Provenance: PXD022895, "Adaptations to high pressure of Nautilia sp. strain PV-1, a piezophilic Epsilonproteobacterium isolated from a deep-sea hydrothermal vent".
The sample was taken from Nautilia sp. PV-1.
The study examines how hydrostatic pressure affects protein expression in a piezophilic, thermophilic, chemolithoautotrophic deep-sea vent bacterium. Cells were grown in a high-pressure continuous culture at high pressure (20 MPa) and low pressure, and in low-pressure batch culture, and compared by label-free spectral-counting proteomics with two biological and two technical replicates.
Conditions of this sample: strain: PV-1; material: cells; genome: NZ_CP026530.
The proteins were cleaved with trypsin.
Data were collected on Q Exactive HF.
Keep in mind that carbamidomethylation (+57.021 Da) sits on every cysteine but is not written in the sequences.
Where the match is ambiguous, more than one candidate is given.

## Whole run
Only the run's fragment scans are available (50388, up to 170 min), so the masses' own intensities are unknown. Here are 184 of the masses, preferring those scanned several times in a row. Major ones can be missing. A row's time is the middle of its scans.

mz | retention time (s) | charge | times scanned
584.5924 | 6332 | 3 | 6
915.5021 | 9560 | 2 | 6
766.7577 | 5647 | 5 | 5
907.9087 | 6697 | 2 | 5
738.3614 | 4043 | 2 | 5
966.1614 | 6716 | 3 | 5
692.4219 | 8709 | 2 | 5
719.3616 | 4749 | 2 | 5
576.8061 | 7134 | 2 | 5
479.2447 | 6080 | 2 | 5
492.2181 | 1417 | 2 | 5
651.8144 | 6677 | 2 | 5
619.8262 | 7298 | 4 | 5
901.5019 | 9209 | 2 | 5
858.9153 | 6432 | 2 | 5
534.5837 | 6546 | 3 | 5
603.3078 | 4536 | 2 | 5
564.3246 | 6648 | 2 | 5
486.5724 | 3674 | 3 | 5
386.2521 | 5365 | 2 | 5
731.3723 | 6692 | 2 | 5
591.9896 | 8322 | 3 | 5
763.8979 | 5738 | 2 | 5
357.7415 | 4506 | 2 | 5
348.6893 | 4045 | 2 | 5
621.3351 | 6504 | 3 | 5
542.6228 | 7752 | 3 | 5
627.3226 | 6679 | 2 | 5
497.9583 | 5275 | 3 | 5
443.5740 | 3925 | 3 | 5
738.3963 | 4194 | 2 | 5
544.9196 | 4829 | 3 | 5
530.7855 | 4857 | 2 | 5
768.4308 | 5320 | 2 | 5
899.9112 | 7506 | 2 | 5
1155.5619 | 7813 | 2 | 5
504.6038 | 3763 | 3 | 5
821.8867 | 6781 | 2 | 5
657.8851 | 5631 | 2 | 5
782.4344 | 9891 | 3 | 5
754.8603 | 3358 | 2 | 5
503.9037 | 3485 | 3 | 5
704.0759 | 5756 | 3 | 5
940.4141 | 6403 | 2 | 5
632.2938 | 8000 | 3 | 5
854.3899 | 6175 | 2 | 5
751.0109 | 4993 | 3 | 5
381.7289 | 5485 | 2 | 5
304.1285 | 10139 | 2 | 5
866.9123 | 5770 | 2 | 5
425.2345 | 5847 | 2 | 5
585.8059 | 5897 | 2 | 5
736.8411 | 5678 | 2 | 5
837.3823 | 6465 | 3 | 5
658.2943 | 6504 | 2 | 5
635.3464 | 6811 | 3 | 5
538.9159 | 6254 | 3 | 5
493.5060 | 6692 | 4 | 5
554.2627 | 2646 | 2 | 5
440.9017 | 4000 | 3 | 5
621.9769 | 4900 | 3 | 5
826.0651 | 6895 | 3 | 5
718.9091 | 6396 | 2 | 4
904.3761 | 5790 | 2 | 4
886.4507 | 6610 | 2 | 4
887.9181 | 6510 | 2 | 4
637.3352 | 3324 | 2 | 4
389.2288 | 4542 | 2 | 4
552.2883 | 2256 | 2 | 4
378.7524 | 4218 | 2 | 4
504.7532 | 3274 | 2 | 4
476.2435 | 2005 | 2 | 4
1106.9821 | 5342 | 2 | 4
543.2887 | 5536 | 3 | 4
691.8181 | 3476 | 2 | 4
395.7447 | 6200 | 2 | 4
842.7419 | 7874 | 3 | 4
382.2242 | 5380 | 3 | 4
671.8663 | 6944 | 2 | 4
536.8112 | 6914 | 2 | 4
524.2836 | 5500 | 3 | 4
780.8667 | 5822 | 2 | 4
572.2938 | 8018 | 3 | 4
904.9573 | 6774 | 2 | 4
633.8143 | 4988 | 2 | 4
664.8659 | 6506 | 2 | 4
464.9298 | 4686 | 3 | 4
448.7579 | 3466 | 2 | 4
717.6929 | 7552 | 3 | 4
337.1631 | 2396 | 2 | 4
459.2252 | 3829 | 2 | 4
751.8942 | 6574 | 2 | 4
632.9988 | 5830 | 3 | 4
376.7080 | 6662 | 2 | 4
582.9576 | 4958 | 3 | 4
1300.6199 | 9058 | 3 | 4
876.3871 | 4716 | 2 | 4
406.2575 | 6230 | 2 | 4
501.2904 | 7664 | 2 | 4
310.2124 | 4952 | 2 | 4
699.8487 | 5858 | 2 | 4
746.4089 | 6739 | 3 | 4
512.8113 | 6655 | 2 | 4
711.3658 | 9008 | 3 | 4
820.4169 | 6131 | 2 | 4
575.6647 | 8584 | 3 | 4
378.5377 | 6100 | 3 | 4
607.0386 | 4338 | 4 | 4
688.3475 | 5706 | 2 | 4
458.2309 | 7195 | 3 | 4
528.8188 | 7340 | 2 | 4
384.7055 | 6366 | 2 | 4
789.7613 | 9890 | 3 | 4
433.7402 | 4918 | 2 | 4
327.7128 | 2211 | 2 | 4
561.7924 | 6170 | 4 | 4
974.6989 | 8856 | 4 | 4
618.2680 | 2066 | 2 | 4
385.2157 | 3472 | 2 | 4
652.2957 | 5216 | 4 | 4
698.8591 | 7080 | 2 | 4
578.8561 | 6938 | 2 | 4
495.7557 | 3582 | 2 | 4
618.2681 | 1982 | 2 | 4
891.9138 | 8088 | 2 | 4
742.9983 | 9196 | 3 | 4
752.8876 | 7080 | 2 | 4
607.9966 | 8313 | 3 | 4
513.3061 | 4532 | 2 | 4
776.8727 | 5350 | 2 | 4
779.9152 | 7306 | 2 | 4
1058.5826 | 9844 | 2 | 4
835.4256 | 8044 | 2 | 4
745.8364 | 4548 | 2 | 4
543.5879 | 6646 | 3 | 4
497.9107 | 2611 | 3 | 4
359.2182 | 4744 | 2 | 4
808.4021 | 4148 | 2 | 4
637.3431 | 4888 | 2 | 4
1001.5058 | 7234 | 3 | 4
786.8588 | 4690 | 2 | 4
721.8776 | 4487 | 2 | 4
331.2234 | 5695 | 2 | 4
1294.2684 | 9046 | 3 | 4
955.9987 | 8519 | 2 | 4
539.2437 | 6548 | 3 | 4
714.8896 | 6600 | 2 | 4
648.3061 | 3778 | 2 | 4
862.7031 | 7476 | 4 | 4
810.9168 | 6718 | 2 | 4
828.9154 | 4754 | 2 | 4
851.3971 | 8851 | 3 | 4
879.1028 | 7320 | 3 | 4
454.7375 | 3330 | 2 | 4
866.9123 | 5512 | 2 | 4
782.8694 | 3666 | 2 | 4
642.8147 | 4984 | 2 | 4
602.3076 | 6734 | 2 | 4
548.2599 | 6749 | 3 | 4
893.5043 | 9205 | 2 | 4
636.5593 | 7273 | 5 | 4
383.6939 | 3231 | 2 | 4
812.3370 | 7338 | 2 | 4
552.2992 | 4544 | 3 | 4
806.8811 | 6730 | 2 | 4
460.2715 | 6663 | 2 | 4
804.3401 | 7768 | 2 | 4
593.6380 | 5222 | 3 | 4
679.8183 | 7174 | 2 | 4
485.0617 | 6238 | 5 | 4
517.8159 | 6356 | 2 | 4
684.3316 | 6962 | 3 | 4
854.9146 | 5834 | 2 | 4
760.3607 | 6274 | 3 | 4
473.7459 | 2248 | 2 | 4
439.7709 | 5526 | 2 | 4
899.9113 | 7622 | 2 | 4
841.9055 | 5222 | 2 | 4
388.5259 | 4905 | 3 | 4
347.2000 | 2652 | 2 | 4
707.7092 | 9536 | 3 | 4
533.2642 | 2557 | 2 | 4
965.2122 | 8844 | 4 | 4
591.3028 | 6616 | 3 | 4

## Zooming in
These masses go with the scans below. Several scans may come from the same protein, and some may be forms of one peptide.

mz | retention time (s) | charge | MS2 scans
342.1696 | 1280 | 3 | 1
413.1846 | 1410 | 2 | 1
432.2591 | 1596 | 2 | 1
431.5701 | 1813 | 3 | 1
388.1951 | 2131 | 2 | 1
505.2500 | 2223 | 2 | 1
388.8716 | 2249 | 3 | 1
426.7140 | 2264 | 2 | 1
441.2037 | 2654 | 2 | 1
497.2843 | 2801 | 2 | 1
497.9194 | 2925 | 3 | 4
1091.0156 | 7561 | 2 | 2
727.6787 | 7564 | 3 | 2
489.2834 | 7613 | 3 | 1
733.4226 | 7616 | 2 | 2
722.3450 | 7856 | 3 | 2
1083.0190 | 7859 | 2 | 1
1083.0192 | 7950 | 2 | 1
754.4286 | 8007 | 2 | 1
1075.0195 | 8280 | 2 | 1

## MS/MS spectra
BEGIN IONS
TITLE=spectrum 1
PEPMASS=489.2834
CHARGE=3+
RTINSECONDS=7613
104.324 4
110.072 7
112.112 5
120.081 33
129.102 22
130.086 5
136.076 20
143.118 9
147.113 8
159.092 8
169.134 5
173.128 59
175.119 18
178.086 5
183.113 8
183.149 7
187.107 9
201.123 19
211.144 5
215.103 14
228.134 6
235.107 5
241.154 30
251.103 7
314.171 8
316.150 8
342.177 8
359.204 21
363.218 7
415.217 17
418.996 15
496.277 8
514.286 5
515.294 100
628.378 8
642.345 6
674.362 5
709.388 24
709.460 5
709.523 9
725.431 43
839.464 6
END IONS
Fragment ions:
m/z 173.128: a2
m/z 175.119: y1
m/z 183.113: b2-H2O
m/z 183.149: internal PL-CO
m/z 187.107: internal VD-CO
m/z 201.123: b2
m/z 211.144: internal PL
m/z 215.103: internal VD
m/z 228.134: internal LN
m/z 314.171: internal VDV
m/z 316.150: b3
m/z 342.177: y3-NH3
m/z 359.204: y3
m/z 363.218: y7++
m/z 415.217: b4
m/z 496.277: b5-H2O
m/z 514.286: b5
m/z 515.294: y5
m/z 628.378: y6
m/z 725.431: y7
Sequence: TVDVVLNPLGVPSR (confident)
Source protein: DNA-directed RNA polymerase subunit beta (rpoB, B9L7J6, Nautilia profundicola)

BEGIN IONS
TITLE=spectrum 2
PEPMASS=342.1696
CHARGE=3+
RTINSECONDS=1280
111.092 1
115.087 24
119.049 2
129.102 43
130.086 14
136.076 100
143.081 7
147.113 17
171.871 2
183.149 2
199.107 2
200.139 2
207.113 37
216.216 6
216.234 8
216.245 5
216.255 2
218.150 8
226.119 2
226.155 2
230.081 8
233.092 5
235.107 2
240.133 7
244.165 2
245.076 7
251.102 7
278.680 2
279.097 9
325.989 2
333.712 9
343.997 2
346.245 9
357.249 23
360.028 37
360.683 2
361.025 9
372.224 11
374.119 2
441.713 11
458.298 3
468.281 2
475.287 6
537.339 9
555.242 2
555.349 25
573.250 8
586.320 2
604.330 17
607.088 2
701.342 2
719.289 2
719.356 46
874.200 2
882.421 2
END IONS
Fragment ions:
m/z 115.087: a2
m/z 129.102: y1-H2O
m/z 130.086: y1-NH3
m/z 136.076: Y immonium
m/z 143.081: b2
m/z 147.113: y1
m/z 200.139: y2-H2O
m/z 207.113: internal AY-CO
m/z 218.150: y2
m/z 235.107: internal AY
m/z 245.076: internal DE
m/z 251.102: internal YD-CO
m/z 279.097: internal YD
m/z 346.245: y3
m/z 374.119: internal DEE
m/z 441.713: y7++
m/z 475.287: y4
m/z 586.320: y5-H2O
m/z 604.330: y5
m/z 701.342: y6-H2O
m/z 719.356: y6
m/z 882.421: y7
Sequence: AAYDEEKAK (confident)
Source protein: DNA-directed RNA polymerase subunit beta (rpoB, B9L7J6, Nautilia profundicola)

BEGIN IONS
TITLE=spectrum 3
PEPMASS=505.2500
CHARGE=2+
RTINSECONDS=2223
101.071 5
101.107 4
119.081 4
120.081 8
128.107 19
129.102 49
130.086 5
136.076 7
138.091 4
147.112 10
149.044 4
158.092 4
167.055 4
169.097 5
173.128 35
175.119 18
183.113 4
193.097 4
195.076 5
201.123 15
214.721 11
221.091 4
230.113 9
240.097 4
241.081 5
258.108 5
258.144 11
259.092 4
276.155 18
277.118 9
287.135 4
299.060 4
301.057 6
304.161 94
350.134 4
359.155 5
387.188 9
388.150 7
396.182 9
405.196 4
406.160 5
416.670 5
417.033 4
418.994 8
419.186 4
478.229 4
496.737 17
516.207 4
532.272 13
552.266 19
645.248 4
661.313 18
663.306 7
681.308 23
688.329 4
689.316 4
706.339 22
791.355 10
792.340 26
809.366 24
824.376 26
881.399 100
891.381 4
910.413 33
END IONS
Fragment ions:
m/z 101.107: a1
m/z 136.076: Y immonium
m/z 158.092: y1-NH3
m/z 169.097: b2-NH3
m/z 175.119: y1
m/z 193.097: internal GY-CO
m/z 221.091: internal GY
m/z 287.135: y2-NH3
m/z 304.161: y2
m/z 350.134: internal GYE
m/z 419.186: y3
m/z 478.229: b4
m/z 496.737: p-NH3++
m/z 532.272: y4
m/z 661.313: y5
m/z 688.329: b6-H2O
m/z 689.316: b6-NH3
m/z 706.339: b6
m/z 824.376: y6
m/z 881.399: y7
Sequence: KGYELDER (confident)
Source protein: DNA-directed RNA polymerase subunit beta (rpoB, B9L7J6, Nautilia profundicola)

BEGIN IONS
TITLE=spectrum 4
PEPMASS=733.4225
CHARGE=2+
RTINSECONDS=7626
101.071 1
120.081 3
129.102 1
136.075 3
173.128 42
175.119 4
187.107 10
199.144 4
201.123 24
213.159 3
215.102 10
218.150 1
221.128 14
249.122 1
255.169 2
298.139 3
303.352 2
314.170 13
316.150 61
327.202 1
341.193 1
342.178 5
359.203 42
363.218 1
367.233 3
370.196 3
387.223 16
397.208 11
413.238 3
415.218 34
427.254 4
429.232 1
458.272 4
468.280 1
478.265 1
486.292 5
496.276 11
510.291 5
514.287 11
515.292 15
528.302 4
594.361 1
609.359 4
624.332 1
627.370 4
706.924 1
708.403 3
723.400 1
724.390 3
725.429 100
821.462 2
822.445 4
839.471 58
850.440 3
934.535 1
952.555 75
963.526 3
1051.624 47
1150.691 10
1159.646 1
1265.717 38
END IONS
Same neutral mass as scan 1, in a different charge state and at about the same time. Shared peaks include scan 1's b3, b4, b5, y1, y3, y5, y7 and y7++.
Fragment ions:
m/z 173.128: a2
m/z 175.119: y1
m/z 187.107: internal VD-CO
m/z 199.144: internal VV
m/z 201.123: b2
m/z 213.159: internal VL
m/z 215.102: internal VD
m/z 298.139: b3-H2O
m/z 314.170: internal VDV
m/z 316.150: b3
m/z 327.202: internal VLN
m/z 341.193: y3-H2O
m/z 342.178: y3-NH3
m/z 359.203: y3
m/z 363.218: y7++
m/z 367.233: internal PLGV
m/z 387.223: a4
m/z 397.208: b4-H2O
m/z 413.238: internal VDVV
m/z 415.218: b4
m/z 427.254: internal DVVL
m/z 458.272: y4
m/z 486.292: a5
m/z 496.276: b5-H2O
m/z 514.287: b5
m/z 515.292: y5
m/z 609.359: b6-H2O
m/z 627.370: b6
m/z 708.403: y7-NH3
m/z 723.400: b7-H2O
m/z 724.390: b7-NH3
m/z 725.429: y7
m/z 821.462: y8-H2O
m/z 822.445: y8-NH3
m/z 839.471: y8
m/z 952.555: y9
m/z 1051.624: y10
m/z 1150.691: y11
m/z 1265.717: y12
Sequence: TVDVVLNPLGVPSR (confident)
Source protein: DNA-directed RNA polymerase subunit beta (rpoB, B9L7J6, Nautilia profundicola)

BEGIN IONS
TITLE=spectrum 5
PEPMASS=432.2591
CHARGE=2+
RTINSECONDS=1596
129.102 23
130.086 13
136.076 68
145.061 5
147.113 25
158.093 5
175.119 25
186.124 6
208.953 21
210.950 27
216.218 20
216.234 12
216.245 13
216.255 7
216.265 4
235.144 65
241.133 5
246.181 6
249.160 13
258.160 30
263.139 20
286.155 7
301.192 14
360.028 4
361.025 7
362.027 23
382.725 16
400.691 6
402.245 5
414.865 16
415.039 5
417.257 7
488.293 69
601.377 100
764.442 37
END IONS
Fragment ions:
m/z 136.076: Y immonium
m/z 158.093: y1-NH3
m/z 175.119: y1
m/z 235.144: a2
m/z 263.139: b2
m/z 301.192: y5++
m/z 382.725: y6++
m/z 417.257: y3
m/z 488.293: y4
m/z 601.377: y5
m/z 764.442: y6
Sequence: VYIANKR (probable)
Source protein: DNA-directed RNA polymerase subunit beta (rpoB, B9L7J6, Nautilia profundicola)

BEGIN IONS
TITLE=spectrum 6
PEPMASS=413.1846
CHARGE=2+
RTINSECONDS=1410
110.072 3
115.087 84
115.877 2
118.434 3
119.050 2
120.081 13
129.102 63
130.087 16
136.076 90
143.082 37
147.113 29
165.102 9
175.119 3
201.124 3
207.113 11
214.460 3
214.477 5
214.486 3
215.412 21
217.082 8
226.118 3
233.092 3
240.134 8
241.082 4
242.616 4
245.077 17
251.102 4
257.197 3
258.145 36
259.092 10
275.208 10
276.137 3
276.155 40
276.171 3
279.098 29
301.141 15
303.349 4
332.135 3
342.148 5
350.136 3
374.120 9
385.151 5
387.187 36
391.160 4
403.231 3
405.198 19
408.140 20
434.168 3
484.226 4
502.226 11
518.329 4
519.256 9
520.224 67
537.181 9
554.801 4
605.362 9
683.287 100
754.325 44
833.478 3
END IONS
Against scan 2, the neutral mass is about 199.13 Da lighter. Recurring here: scan 2's b2 and y1. Shifted by that mass, divided by the ion's charge: scan 2's y4 to 276.155 (y2 here), y5 to 405.198 (y3 here), y6 to 520.224 (y4 here), y7 to 683.287 (y5 here), y7++ to 342.148 (y5++ here).
Fragment ions:
m/z 115.087: a2
m/z 129.102: y1-H2O
m/z 130.087: y1-NH3
m/z 136.076: Y immonium
m/z 143.082: b2
m/z 147.113: y1
m/z 217.082: internal DE-CO
m/z 241.082: internal EE-H2O
m/z 245.077: internal DE
m/z 251.102: internal YD-CO
m/z 258.145: y2-H2O
m/z 259.092: internal EE
m/z 276.155: y2
m/z 279.098: internal YD
m/z 342.148: y5++
m/z 350.136: internal AYD
m/z 374.120: internal DEE
m/z 387.187: y3-H2O
m/z 405.198: y3
m/z 408.140: internal YDE
m/z 520.224: y4
m/z 537.181: internal YDEE
m/z 683.287: y5
m/z 754.325: y6
Sequence: AAYDEEK (confident)
Source protein: DNA-directed RNA polymerase subunit beta (rpoB, B9L7J6, Nautilia profundicola)

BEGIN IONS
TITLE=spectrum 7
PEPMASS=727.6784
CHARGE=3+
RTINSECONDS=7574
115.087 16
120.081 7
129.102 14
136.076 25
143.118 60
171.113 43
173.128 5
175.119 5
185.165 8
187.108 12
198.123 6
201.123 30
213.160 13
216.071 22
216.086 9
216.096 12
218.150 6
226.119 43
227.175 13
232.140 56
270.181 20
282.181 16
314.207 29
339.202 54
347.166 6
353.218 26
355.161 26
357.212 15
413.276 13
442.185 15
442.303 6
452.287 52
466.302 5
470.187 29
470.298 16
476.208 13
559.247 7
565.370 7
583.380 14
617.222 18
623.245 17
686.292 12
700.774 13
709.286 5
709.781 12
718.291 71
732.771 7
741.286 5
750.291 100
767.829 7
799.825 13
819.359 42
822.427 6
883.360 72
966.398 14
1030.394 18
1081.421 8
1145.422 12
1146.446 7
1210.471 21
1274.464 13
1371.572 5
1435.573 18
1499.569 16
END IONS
Fragment ions:
m/z 136.076: Y immonium
m/z 143.118: a2
m/z 171.113: b2
m/z 173.128: internal SI-CO
m/z 175.119: y1
m/z 185.165: internal IV-CO
m/z 187.108: internal VS
m/z 198.123: internal PQ-CO
m/z 201.123: internal SI
m/z 213.160: internal IV
m/z 226.119: internal PQ
m/z 227.175: internal II
m/z 232.140: y2
m/z 270.181: b3
m/z 314.207: internal SII
m/z 339.202: b4-H2O
m/z 347.166: y3
m/z 355.161: internal PQE
m/z 357.212: b4
m/z 413.276: internal IVSI
m/z 442.185: y7++
m/z 442.303: a5
m/z 452.287: b5-H2O
m/z 470.187: internal PQED
m/z 470.298: b5
m/z 476.208: y4
m/z 559.247: y5-CH4SO
m/z 565.370: b6-H2O
m/z 583.380: b6
m/z 617.222: internal PQEDM(+15.99)
m/z 623.245: y5
m/z 718.291: y12-CH4SO++
m/z 741.286: y12-H2O++
m/z 750.291: y12++
m/z 767.829: y13-CH4SO++
m/z 799.825: y13++
m/z 819.359: y7-CH4SO
m/z 883.360: y7
m/z 966.398: y8-CH4SO
m/z 1030.394: y8
m/z 1081.421: y9-CH4SO
m/z 1145.422: y9
m/z 1210.471: y10-CH4SO
m/z 1274.464: y10
m/z 1435.573: y12-CH4SO
m/z 1499.569: y12
Sequence: GIVSIIVPQEDM(+15.99)PYM(+15.99)EDGR (confident)
Source protein: DNA-directed RNA polymerase subunit beta (rpoB, B9L7J6, Nautilia profundicola)

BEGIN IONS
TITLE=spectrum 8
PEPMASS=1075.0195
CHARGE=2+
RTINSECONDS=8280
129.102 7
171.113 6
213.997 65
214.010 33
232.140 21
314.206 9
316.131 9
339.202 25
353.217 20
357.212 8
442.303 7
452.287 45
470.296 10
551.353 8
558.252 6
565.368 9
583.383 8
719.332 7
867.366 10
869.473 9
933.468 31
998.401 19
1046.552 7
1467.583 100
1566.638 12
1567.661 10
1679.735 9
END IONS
Relative to scan 7, this peptide measures about 31.99 Da lighter. Shared peaks include that scan's b2, b4, b5, b6 and y2. Moved by the same mass: that scan's y8 to 998.401, y12 to 1467.583.
Fragment ions:
m/z 171.113: b2
m/z 232.140: y2
m/z 314.206: internal SII
m/z 339.202: b4-H2O
m/z 357.212: b4
m/z 442.303: a5
m/z 452.287: b5-H2O
m/z 470.296: b5
m/z 565.368: b6-H2O
m/z 583.383: b6
m/z 867.366: y7
m/z 998.401: y8
m/z 1467.583: y12
m/z 1566.638: y13
m/z 1679.735: y14
Sequence: GIVSIIVPQEDMPYMEDGR (probable)
Source protein: DNA-directed RNA polymerase subunit beta (rpoB, B9L7J6, Nautilia profundicola)

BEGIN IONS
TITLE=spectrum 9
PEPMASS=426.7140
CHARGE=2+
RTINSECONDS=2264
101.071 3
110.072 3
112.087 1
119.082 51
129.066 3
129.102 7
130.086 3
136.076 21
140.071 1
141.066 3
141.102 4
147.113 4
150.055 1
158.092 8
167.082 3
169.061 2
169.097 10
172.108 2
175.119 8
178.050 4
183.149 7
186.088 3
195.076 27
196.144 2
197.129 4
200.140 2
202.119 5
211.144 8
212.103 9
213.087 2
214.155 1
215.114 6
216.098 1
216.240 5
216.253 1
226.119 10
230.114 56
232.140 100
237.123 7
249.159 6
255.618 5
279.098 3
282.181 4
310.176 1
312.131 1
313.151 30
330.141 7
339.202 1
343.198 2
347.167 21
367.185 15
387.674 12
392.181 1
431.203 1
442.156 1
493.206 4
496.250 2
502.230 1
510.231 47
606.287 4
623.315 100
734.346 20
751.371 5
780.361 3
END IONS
Fragment ions:
m/z 101.071: Q immonium
m/z 112.087: R-NH3 immonium
m/z 136.076: Y immonium
m/z 158.092: y1-NH3
m/z 175.119: y1
m/z 202.119: a2
m/z 212.103: b2-H2O
m/z 213.087: b2-NH3
m/z 215.114: y2-NH3
m/z 230.114: b2
m/z 232.140: y2
m/z 255.618: y4++
m/z 279.098: internal YD
m/z 330.141: y3-NH3
m/z 343.198: b3
m/z 347.167: y3
m/z 367.185: y6-H2O++
m/z 392.181: internal LYD
m/z 493.206: y4-NH3
m/z 510.231: y4
m/z 606.287: y5-NH3
m/z 623.315: y5
m/z 734.346: y6-NH3
m/z 751.371: y6
Sequence: TQLYDGR (confident)
Source protein: DNA-directed RNA polymerase subunit beta (rpoB, B9L7J6, Nautilia profundicola)

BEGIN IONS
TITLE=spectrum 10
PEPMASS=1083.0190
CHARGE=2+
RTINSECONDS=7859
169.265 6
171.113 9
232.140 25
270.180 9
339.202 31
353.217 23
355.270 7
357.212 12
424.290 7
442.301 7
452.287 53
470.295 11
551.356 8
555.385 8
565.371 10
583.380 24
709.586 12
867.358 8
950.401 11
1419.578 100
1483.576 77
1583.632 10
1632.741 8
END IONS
Against scan 7, this peptide measures about 15.99 Da lighter. Recurring here: that scan's b2, b3, b4, b5, b6 and y2. Shifted by that mass: that scan's y7 to 867.358, y12 to 1483.576.
Fragment ions:
m/z 171.113: b2
m/z 232.140: y2
m/z 270.180: b3
m/z 339.202: b4-H2O
m/z 357.212: b4
m/z 442.301: a5
m/z 452.287: b5-H2O
m/z 470.295: b5
m/z 555.385: a6
m/z 565.371: b6-H2O
m/z 583.380: b6
m/z 867.358: y7
m/z 950.401: y8-CH4SO
m/z 1419.578: y12-CH4SO
m/z 1483.576: y12
Sequence: GIVSIIVPQEDM(+15.99)PYMEDGR (probable)
Source protein: DNA-directed RNA polymerase subunit beta (rpoB, B9L7J6, Nautilia profundicola)

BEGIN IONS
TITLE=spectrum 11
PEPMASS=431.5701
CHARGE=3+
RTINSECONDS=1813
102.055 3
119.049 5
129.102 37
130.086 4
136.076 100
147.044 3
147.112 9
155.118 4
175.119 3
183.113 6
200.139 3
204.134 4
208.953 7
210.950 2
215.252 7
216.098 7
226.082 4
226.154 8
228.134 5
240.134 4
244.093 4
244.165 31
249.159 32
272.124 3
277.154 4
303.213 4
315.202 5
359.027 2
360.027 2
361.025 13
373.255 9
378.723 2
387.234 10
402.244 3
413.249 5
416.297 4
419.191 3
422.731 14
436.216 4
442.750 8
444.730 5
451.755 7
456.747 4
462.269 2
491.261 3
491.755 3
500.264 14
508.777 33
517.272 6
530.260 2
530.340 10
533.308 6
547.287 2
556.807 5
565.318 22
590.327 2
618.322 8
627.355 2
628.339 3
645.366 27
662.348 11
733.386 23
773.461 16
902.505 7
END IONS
Fragment ions:
m/z 102.055: E immonium
m/z 129.102: y1-H2O
m/z 130.086: y1-NH3
m/z 136.076: Y immonium
m/z 147.112: y1
m/z 200.139: y3-NH3++
m/z 216.098: internal NE-CO
m/z 226.082: internal NE-H2O
m/z 228.134: internal LN
m/z 244.093: internal NE
m/z 249.159: a2
m/z 277.154: b2
m/z 303.213: y2
m/z 378.723: y6-NH3++
m/z 387.234: y6++
m/z 416.297: y3
m/z 442.750: y7-H2O++
m/z 451.755: y7++
m/z 500.264: y8-NH3++
m/z 508.777: y8++
m/z 530.340: y4
m/z 556.807: y9-NH3++
m/z 565.318: y9++
m/z 627.355: y5-H2O
m/z 628.339: y5-NH3
m/z 645.366: y5
m/z 773.461: y6
m/z 902.505: y7
Sequence: YLNEKDNIRK (confident)
Source protein: DNA-directed RNA polymerase subunit beta (rpoB, B9L7J6, Nautilia profundicola)

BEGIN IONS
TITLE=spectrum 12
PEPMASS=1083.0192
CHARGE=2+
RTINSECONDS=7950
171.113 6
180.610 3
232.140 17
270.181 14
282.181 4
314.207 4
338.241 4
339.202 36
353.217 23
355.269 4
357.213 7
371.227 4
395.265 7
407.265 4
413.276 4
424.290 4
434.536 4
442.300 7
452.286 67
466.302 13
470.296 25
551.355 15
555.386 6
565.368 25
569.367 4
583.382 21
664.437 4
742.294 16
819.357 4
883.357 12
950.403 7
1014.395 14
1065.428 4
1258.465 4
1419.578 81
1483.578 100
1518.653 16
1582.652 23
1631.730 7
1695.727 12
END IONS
The same precursor as scan 10, but 2 min later. A modification may sit on another residue here, which would move the fragments between the two sites. Recurring here: scan 10's b2, b3, b4, b5, b6, y2 and y12.
Fragment ions:
m/z 171.113: b2
m/z 232.140: y2
m/z 270.181: b3
m/z 314.207: internal SII
m/z 339.202: b4-H2O
m/z 357.213: b4
m/z 413.276: internal IVSI
m/z 442.300: a5
m/z 452.286: b5-H2O
m/z 470.296: b5
m/z 555.386: a6
m/z 565.368: b6-H2O
m/z 583.382: b6
m/z 664.437: b7-H2O
m/z 742.294: y12++
m/z 819.357: y7-CH4SO
m/z 883.357: y7
m/z 950.403: y8-CH4SO
m/z 1014.395: y8
m/z 1065.428: y9-CH4SO
m/z 1258.465: y10
m/z 1419.578: y12-CH4SO
m/z 1483.578: y12
m/z 1518.653: y13-CH4SO
m/z 1582.652: y13
m/z 1631.730: y14-CH4SO
m/z 1695.727: y14
Sequence: GIVSIIVPQEDMPYM(+15.99)EDGR (confident)
Source protein: DNA-directed RNA polymerase subunit beta (rpoB, B9L7J6, Nautilia profundicola)

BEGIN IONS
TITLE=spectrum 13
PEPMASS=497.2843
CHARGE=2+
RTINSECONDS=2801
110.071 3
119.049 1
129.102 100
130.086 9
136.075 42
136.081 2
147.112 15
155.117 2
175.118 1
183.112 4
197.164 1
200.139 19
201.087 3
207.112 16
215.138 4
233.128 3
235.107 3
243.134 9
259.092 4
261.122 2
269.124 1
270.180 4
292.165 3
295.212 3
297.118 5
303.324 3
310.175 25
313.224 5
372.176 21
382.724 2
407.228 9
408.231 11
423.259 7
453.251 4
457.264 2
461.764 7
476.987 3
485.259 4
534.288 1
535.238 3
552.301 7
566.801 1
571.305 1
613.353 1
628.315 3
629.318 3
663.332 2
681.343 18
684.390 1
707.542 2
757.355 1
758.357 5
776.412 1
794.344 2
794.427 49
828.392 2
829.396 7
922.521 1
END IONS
Fragment ions:
m/z 129.102: y1-H2O
m/z 130.086: y1-NH3
m/z 136.075: Y immonium
m/z 147.112: y1
m/z 183.112: b2-NH3
m/z 200.139: b2
m/z 215.138: internal IE-CO
m/z 243.134: internal IE
m/z 259.092: internal EE
m/z 292.165: y2-H2O
m/z 295.212: b3-H2O
m/z 310.175: y2
m/z 313.224: b3
m/z 372.176: internal IEE
m/z 423.259: y3
m/z 453.251: y7-NH3++
m/z 461.764: y7++
m/z 485.259: internal IEEI
m/z 534.288: y4-H2O
m/z 535.238: internal EEIY
m/z 552.301: y4
m/z 571.305: b5
m/z 663.332: y5-H2O
m/z 681.343: y5
m/z 684.390: b6
m/z 776.412: y6-H2O
m/z 794.427: y6
m/z 922.521: y7
Sequence: AKIEEIYK (confident)
Source protein: DNA-directed RNA polymerase subunit beta (rpoB, B9L7J6, Nautilia profundicola)

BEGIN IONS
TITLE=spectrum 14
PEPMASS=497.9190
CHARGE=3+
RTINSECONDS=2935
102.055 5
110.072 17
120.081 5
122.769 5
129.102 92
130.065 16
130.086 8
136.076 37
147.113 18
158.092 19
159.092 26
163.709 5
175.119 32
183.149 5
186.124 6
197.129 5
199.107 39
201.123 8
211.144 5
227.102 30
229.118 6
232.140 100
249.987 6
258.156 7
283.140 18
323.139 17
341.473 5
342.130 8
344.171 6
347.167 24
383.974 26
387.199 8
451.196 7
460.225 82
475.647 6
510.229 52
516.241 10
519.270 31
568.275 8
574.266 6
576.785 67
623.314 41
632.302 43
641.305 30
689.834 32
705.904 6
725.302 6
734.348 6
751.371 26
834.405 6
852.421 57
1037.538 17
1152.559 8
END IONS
Against scan 9, the neutral mass is about 639.32 Da heavier. The peaks in common include that scan's y1, y2, y3, y4, y5 and y6.
Fragment ions:
m/z 102.055: E immonium
m/z 136.076: Y immonium
m/z 158.092: y1-NH3
m/z 175.119: y1
m/z 183.149: a2
m/z 186.124: internal GK
m/z 199.107: internal PE-CO
m/z 211.144: b2
m/z 227.102: internal PE
m/z 232.140: y2
m/z 342.130: internal PED
m/z 347.167: y3
m/z 460.225: y12+++
m/z 510.229: y4
m/z 519.270: y9++
m/z 568.275: y10-NH3++
m/z 576.785: y10++
m/z 623.314: y5
m/z 632.302: y11-H2O++
m/z 641.305: y11++
m/z 689.834: y12++
m/z 734.348: y6-NH3
m/z 751.371: y6
m/z 834.405: y7-H2O
m/z 852.421: y7
m/z 1037.538: y9
m/z 1152.559: y10
Sequence: IPEDGKTQLYDGR (confident)
Source protein: DNA-directed RNA polymerase subunit beta (rpoB, B9L7J6, Nautilia profundicola)

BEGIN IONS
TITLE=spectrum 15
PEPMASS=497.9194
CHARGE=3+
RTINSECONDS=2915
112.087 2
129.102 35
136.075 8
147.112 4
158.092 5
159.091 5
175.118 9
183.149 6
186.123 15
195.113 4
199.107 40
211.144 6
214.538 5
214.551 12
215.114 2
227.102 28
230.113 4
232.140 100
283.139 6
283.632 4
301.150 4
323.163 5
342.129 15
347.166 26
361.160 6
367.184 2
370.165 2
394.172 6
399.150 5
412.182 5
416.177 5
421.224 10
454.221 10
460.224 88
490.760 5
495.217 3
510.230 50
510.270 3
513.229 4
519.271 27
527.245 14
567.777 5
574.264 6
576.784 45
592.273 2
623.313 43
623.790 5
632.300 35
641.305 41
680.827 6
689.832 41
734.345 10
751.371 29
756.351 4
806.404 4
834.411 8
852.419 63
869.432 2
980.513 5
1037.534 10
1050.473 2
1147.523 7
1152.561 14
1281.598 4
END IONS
Same precursor as scan 14 and at about the same time. Shared peaks include that scan's y7, y9, y9++, y10, y10++, y11++, y12++ and y12+++.
Fragment ions:
m/z 112.087: R-NH3 immonium
m/z 136.075: Y immonium
m/z 158.092: y1-NH3
m/z 175.118: y1
m/z 183.149: a2
m/z 186.123: internal GK
m/z 199.107: internal PE-CO
m/z 211.144: b2
m/z 215.114: y2-NH3
m/z 227.102: internal PE
m/z 230.113: internal TQ
m/z 232.140: y2
m/z 301.150: internal DGK
m/z 342.129: internal PED
m/z 347.166: y3
m/z 367.184: y6-H2O++
m/z 399.150: internal PEDG
m/z 460.224: y12+++
m/z 490.760: y8++
m/z 510.230: y4
m/z 510.270: y9-H2O++
m/z 519.271: y9++
m/z 527.245: internal PEDGK
m/z 567.777: y10-H2O++
m/z 576.784: y10++
m/z 623.313: y5
m/z 632.300: y11-H2O++
m/z 641.305: y11++
m/z 680.827: y12-H2O++
m/z 689.832: y12++
m/z 734.345: y6-NH3
m/z 751.371: y6
m/z 834.411: y7-H2O
m/z 852.419: y7
m/z 869.432: b8
m/z 980.513: y8
m/z 1037.534: y9
m/z 1152.561: y10
m/z 1281.598: y11
Sequence: IPEDGKTQLYDGR (confident)
Source protein: DNA-directed RNA polymerase subunit beta (rpoB, B9L7J6, Nautilia profundicola)

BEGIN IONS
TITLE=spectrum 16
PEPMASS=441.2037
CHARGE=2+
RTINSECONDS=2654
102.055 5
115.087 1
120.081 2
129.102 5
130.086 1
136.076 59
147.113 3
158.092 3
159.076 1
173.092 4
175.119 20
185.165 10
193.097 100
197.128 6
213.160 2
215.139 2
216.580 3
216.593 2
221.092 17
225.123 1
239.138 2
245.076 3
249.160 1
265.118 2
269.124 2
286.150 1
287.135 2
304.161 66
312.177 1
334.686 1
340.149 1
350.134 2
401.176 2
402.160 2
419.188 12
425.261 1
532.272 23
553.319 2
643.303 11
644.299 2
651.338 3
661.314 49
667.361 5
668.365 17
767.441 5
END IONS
Relative to scan 3, the neutral mass is about 128.09 Da lighter. The peaks in common include scan 3's y1, y2, y3, y4 and y5. Shifted by that mass: scan 3's b4 to 350.134 (b3 here).
Fragment ions:
m/z 102.055: E immonium
m/z 136.076: Y immonium
m/z 158.092: y1-NH3
m/z 175.119: y1
m/z 193.097: a2
m/z 221.092: b2
m/z 245.076: internal DE
m/z 286.150: y2-H2O
m/z 287.135: y2-NH3
m/z 304.161: y2
m/z 350.134: b3
m/z 401.176: y3-H2O
m/z 402.160: y3-NH3
m/z 419.188: y3
m/z 532.272: y4
m/z 643.303: y5-H2O
m/z 661.314: y5
Sequence: GYELDER (confident)
Source protein: DNA-directed RNA polymerase subunit beta (rpoB, B9L7J6, Nautilia profundicola)

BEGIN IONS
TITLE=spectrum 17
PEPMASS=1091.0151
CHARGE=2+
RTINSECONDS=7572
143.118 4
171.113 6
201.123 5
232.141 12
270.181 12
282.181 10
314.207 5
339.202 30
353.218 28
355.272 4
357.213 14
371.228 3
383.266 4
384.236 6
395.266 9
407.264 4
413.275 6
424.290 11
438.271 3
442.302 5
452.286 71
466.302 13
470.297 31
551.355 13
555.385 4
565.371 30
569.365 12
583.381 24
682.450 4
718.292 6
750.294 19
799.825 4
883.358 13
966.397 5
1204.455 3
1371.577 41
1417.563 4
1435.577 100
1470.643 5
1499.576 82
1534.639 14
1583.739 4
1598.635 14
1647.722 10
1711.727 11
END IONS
The same neutral mass as scan 7, at another charge and at about the same time. The peaks in common include that scan's b4, b5, b6, y2, y7, y12, y12++ and y13++.
Fragment ions:
m/z 143.118: a2
m/z 171.113: b2
m/z 201.123: internal SI
m/z 232.141: y2
m/z 270.181: b3
m/z 314.207: internal SII
m/z 339.202: b4-H2O
m/z 357.213: b4
m/z 413.275: internal IVSI
m/z 438.271: internal IVPQ
m/z 442.302: a5
m/z 452.286: b5-H2O
m/z 470.297: b5
m/z 555.385: a6
m/z 565.371: b6-H2O
m/z 583.381: b6
m/z 682.450: b7
m/z 718.292: y12-CH4SO++
m/z 750.294: y12++
m/z 799.825: y13++
m/z 883.358: y7
m/z 966.397: y8-CH4SO
m/z 1435.577: y12-CH4SO
m/z 1499.576: y12
m/z 1534.639: y13-CH4SO
m/z 1598.635: y13
m/z 1647.722: y14-CH4SO
m/z 1711.727: y14
Sequence: GIVSIIVPQEDM(+15.99)PYM(+15.99)EDGR (probable)
Source protein: DNA-directed RNA polymerase subunit beta (rpoB, B9L7J6, Nautilia profundicola)

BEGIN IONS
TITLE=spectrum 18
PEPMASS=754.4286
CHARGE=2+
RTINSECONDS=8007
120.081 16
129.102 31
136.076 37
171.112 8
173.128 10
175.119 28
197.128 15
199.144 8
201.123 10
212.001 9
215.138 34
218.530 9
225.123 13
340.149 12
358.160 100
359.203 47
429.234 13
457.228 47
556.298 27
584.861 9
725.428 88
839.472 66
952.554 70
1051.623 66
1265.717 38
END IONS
Compared with scan 4, the neutral mass is about 42.01 Da heavier. Shared peaks include that scan's y1, y3, y7, y8, y9, y10 and y12. Shifted by that mass: scan 4's b3 to 358.160, b4 to 457.228, b5 to 556.298.
Fragment ions:
m/z 171.112: internal LG
m/z 175.119: y1
m/z 197.128: internal VP
m/z 199.144: internal VV
m/z 215.138: a2
m/z 225.123: b2-H2O
m/z 340.149: b3-H2O
m/z 358.160: b3
m/z 359.203: y3
m/z 429.234: a4
m/z 457.228: b4
m/z 556.298: b5
m/z 725.428: y7
m/z 839.472: y8
m/z 952.554: y9
m/z 1051.623: y10
m/z 1265.717: y12
Sequence: (+42.01)-TVDVVLNPLGVPSR (probable)
Source protein: DNA-directed RNA polymerase subunit beta (rpoB, B9L7J6, Nautilia profundicola)

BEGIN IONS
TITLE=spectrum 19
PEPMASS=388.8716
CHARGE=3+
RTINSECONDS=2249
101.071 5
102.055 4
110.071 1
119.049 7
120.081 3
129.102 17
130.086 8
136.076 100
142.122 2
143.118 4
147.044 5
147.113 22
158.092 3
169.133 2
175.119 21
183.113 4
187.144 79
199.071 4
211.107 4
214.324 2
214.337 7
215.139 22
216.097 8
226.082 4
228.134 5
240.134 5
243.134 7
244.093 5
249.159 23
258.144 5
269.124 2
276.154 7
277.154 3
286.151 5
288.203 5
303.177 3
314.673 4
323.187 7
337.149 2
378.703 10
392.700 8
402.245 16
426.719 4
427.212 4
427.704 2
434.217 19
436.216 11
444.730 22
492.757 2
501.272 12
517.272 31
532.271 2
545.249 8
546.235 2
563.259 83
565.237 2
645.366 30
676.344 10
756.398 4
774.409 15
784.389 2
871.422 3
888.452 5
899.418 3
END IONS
Against scan 11, this peptide measures about 128.10 Da lighter. The peaks in common include that scan's b2. Shifted by that mass: scan 11's y2 to 175.119 (y1 here), y3 to 288.203 (y2 here), y4 to 402.245 (y3 here), y5 to 517.272 (y4 here), y6 to 645.366 (y5 here).
Fragment ions:
m/z 102.055: E immonium
m/z 136.076: Y immonium
m/z 158.092: y1-NH3
m/z 175.119: y1
m/z 216.097: internal NE-CO
m/z 226.082: internal NE-H2O
m/z 228.134: internal LN
m/z 240.134: internal EK-H2O
m/z 244.093: internal NE
m/z 249.159: a2
m/z 258.144: internal EK
m/z 277.154: b2
m/z 288.203: y2
m/z 314.673: y5-NH3++
m/z 323.187: y5++
m/z 378.703: y6-H2O++
m/z 402.245: y3
m/z 436.216: y7-NH3++
m/z 444.730: y7++
m/z 492.757: y8-NH3++
m/z 501.272: y8++
m/z 517.272: y4
m/z 645.366: y5
m/z 756.398: y6-H2O
m/z 774.409: y6
m/z 871.422: y7-NH3
m/z 888.452: y7
Sequence: YLNEKDNIR (confident)
Source protein: DNA-directed RNA polymerase subunit beta (rpoB, B9L7J6, Nautilia profundicola)

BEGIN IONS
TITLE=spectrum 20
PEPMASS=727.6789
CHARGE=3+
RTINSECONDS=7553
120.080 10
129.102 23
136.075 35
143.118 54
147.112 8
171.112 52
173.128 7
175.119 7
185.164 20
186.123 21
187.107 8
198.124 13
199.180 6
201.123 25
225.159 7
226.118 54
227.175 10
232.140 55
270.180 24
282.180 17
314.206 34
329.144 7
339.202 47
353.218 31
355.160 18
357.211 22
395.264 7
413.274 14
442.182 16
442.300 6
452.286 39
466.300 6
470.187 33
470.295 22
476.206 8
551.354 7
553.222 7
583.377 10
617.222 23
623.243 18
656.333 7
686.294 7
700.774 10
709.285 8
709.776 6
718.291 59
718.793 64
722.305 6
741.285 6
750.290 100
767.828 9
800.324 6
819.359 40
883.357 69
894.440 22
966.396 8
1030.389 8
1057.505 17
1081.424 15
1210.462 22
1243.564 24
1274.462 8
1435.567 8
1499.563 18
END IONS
The same neutral mass as scan 17, at another charge and at about the same time. Shared peaks include scan 17's b3, b4, b5, b6, y2, y7, y12 and y12++.
Fragment ions:
m/z 136.075: Y immonium
m/z 143.118: a2
m/z 171.112: b2
m/z 173.128: internal SI-CO
m/z 175.119: y1
m/z 187.107: internal VS
m/z 198.124: internal PQ-CO
m/z 199.180: internal II-CO
m/z 201.123: internal SI
m/z 226.118: internal PQ
m/z 227.175: internal II
m/z 232.140: y2
m/z 270.180: b3
m/z 314.206: internal SII
m/z 339.202: b4-H2O
m/z 355.160: internal PQE
m/z 357.211: b4
m/z 413.274: internal IVSI
m/z 442.182: y7++
m/z 442.300: a5
m/z 452.286: b5-H2O
m/z 470.187: internal PQED
m/z 470.295: b5
m/z 476.206: y4
m/z 583.377: b6
m/z 617.222: internal PQEDM(+15.99)
m/z 623.243: y5
m/z 718.291: y12-CH4SO++
m/z 718.793: y12-CH4SO++ iso1
m/z 722.305: y6-CH4SO
m/z 741.285: y12-H2O++
m/z 750.290: y12++
m/z 819.359: y7-CH4SO
m/z 883.357: y7
m/z 966.396: y8-CH4SO
m/z 1030.389: y8
m/z 1081.424: y9-CH4SO
m/z 1210.462: y10-CH4SO
m/z 1274.462: y10
m/z 1435.567: y12-CH4SO
m/z 1499.563: y12
Sequence: GIVSIIVPQEDM(+15.99)PYM(+15.99)EDGR (confident)
Source protein: DNA-directed RNA polymerase subunit beta (rpoB, B9L7J6, Nautilia profundicola)

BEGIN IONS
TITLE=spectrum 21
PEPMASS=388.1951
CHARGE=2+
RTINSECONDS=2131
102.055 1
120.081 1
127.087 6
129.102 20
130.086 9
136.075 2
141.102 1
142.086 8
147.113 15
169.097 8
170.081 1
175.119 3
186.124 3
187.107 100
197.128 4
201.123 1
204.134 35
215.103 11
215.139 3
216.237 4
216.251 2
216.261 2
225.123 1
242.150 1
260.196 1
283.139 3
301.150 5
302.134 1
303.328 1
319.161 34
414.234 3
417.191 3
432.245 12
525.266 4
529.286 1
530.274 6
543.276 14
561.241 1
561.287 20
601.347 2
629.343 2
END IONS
Fragment ions:
m/z 102.055: E immonium
m/z 129.102: y1-H2O
m/z 130.086: y1-NH3
m/z 147.113: y1
m/z 186.124: y2-H2O
m/z 187.107: a2
m/z 204.134: y2
m/z 215.103: b2
m/z 301.150: y3-H2O
m/z 302.134: y3-NH3
m/z 319.161: y3
m/z 414.234: y4-H2O
m/z 432.245: y4
m/z 543.276: y5-H2O
m/z 561.287: y5
Sequence: DVELN(+0.98)GK (confident)
Source protein: DNA-directed RNA polymerase subunit beta (rpoB, B9L7J6, Nautilia profundicola)

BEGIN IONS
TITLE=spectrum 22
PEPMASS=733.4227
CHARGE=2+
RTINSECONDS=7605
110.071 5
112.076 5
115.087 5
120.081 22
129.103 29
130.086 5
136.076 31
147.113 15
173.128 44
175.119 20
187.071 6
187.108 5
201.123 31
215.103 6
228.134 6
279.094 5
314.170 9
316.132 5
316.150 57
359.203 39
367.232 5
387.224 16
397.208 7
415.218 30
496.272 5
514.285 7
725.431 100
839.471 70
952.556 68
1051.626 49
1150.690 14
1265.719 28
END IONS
The same precursor as scan 4 and at about the same time. Shared peaks include scan 4's y1, y3, y7, y8, y9, y10, y11 and y12.
Fragment ions:
m/z 173.128: a2
m/z 175.119: y1
m/z 187.108: internal VD-CO
m/z 201.123: b2
m/z 215.103: internal VD
m/z 228.134: internal LN
m/z 314.170: internal VDV
m/z 316.150: b3
m/z 359.203: y3
m/z 367.232: internal PLGV
m/z 387.224: a4
m/z 397.208: b4-H2O
m/z 415.218: b4
m/z 496.272: b5-H2O
m/z 514.285: b5
m/z 725.431: y7
m/z 839.471: y8
m/z 952.556: y9
m/z 1051.626: y10
m/z 1150.690: y11
m/z 1265.719: y12
Sequence: TVDVVLNPLGVPSR (confident)
Source protein: DNA-directed RNA polymerase subunit beta (rpoB, B9L7J6, Nautilia profundicola)

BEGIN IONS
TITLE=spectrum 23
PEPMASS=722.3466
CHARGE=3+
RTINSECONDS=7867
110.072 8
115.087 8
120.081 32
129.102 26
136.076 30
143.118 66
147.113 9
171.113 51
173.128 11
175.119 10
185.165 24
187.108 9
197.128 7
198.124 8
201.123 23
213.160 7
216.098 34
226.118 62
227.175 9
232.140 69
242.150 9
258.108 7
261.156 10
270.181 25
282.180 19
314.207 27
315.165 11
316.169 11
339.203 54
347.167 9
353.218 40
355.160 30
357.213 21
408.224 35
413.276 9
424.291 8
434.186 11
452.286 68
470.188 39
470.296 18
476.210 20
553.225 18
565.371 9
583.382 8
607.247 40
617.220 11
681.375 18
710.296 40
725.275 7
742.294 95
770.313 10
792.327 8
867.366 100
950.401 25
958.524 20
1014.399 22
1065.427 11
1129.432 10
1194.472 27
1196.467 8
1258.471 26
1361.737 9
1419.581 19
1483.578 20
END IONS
Same neutral mass as scan 10, at another charge and at about the same time. The peaks in common include scan 10's b2, b3, b4, b5, b6, y2, y7 and y12.
Fragment ions:
m/z 136.076: Y immonium
m/z 143.118: a2
m/z 171.113: b2
m/z 173.128: internal SI-CO
m/z 175.119: y1
m/z 185.165: internal IV-CO
m/z 187.108: internal VS
m/z 197.128: internal VP
m/z 198.124: internal PQ-CO
m/z 201.123: internal SI
m/z 213.160: internal IV
m/z 226.118: internal PQ
m/z 227.175: internal II
m/z 232.140: y2
m/z 258.108: internal QE
m/z 270.181: b3
m/z 314.207: internal SII
m/z 339.203: b4-H2O
m/z 347.167: y3
m/z 355.160: internal PQE
m/z 357.213: b4
m/z 413.276: internal IVSI
m/z 434.186: y7++
m/z 452.286: b5-H2O
m/z 470.188: internal PQED
m/z 470.296: b5
m/z 476.210: y4
m/z 565.371: b6-H2O
m/z 583.382: b6
m/z 607.247: y5
m/z 617.220: internal PQEDM(+15.99)
m/z 710.296: y12-CH4SO++
m/z 742.294: y12++
m/z 770.313: y6
m/z 867.366: y7
m/z 950.401: y8-CH4SO
m/z 1014.399: y8
m/z 1065.427: y9-CH4SO
m/z 1129.432: y9
m/z 1194.472: y10-CH4SO
m/z 1258.471: y10
m/z 1419.581: y12-CH4SO
m/z 1483.578: y12
Sequence: GIVSIIVPQEDM(+15.99)PYMEDGR (confident)
Source protein: DNA-directed RNA polymerase subunit beta (rpoB, B9L7J6, Nautilia profundicola)

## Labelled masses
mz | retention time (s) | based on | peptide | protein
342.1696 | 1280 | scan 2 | AAYDEEKAK | rpoB
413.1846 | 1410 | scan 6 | AAYDEEK | rpoB
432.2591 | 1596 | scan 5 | VYIANKR | rpoB
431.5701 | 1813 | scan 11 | YLNEKDNIRK | rpoB
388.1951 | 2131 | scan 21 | DVELN(+0.98)GK | rpoB
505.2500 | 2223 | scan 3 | KGYELDER | rpoB
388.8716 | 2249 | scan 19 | YLNEKDNIR | rpoB
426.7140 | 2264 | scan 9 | TQLYDGR | rpoB
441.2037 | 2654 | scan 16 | GYELDER | rpoB
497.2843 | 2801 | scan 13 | AKIEEIYK | rpoB
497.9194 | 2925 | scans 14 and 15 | IPEDGKTQLYDGR | rpoB
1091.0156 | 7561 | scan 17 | GIVSIIVPQEDM(+15.99)PYM(+15.99)EDGR | rpoB
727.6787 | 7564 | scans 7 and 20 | GIVSIIVPQEDM(+15.99)PYM(+15.99)EDGR | rpoB
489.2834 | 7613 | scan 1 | TVDVVLNPLGVPSR | rpoB
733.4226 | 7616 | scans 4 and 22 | TVDVVLNPLGVPSR | rpoB
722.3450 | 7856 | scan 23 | GIVSIIVPQEDM(+15.99)PYMEDGR | rpoB
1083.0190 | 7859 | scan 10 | GIVSIIVPQEDM(+15.99)PYMEDGR | rpoB
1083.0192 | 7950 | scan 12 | GIVSIIVPQEDMPYM(+15.99)EDGR | rpoB
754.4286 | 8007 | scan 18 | (+42.01)-TVDVVLNPLGVPSR | rpoB
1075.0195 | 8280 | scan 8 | GIVSIIVPQEDMPYMEDGR | rpoB

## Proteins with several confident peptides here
- Scans 1, 2, 3, 4, 5, 6, 7, 8, 9, 10, 11, 12, 13, 14, 15, 16, 17, 18, 19, 20, 21, 22 and 23: 13 peptides of DNA-directed RNA polymerase subunit beta (rpoB, B9L7J6, Nautilia profundicola). These scans cover residues 946-953, 956-970, 996-1002, 1045-1054, 1079-1085, 1101-1133 and 1234-1246 of its 1379 residues.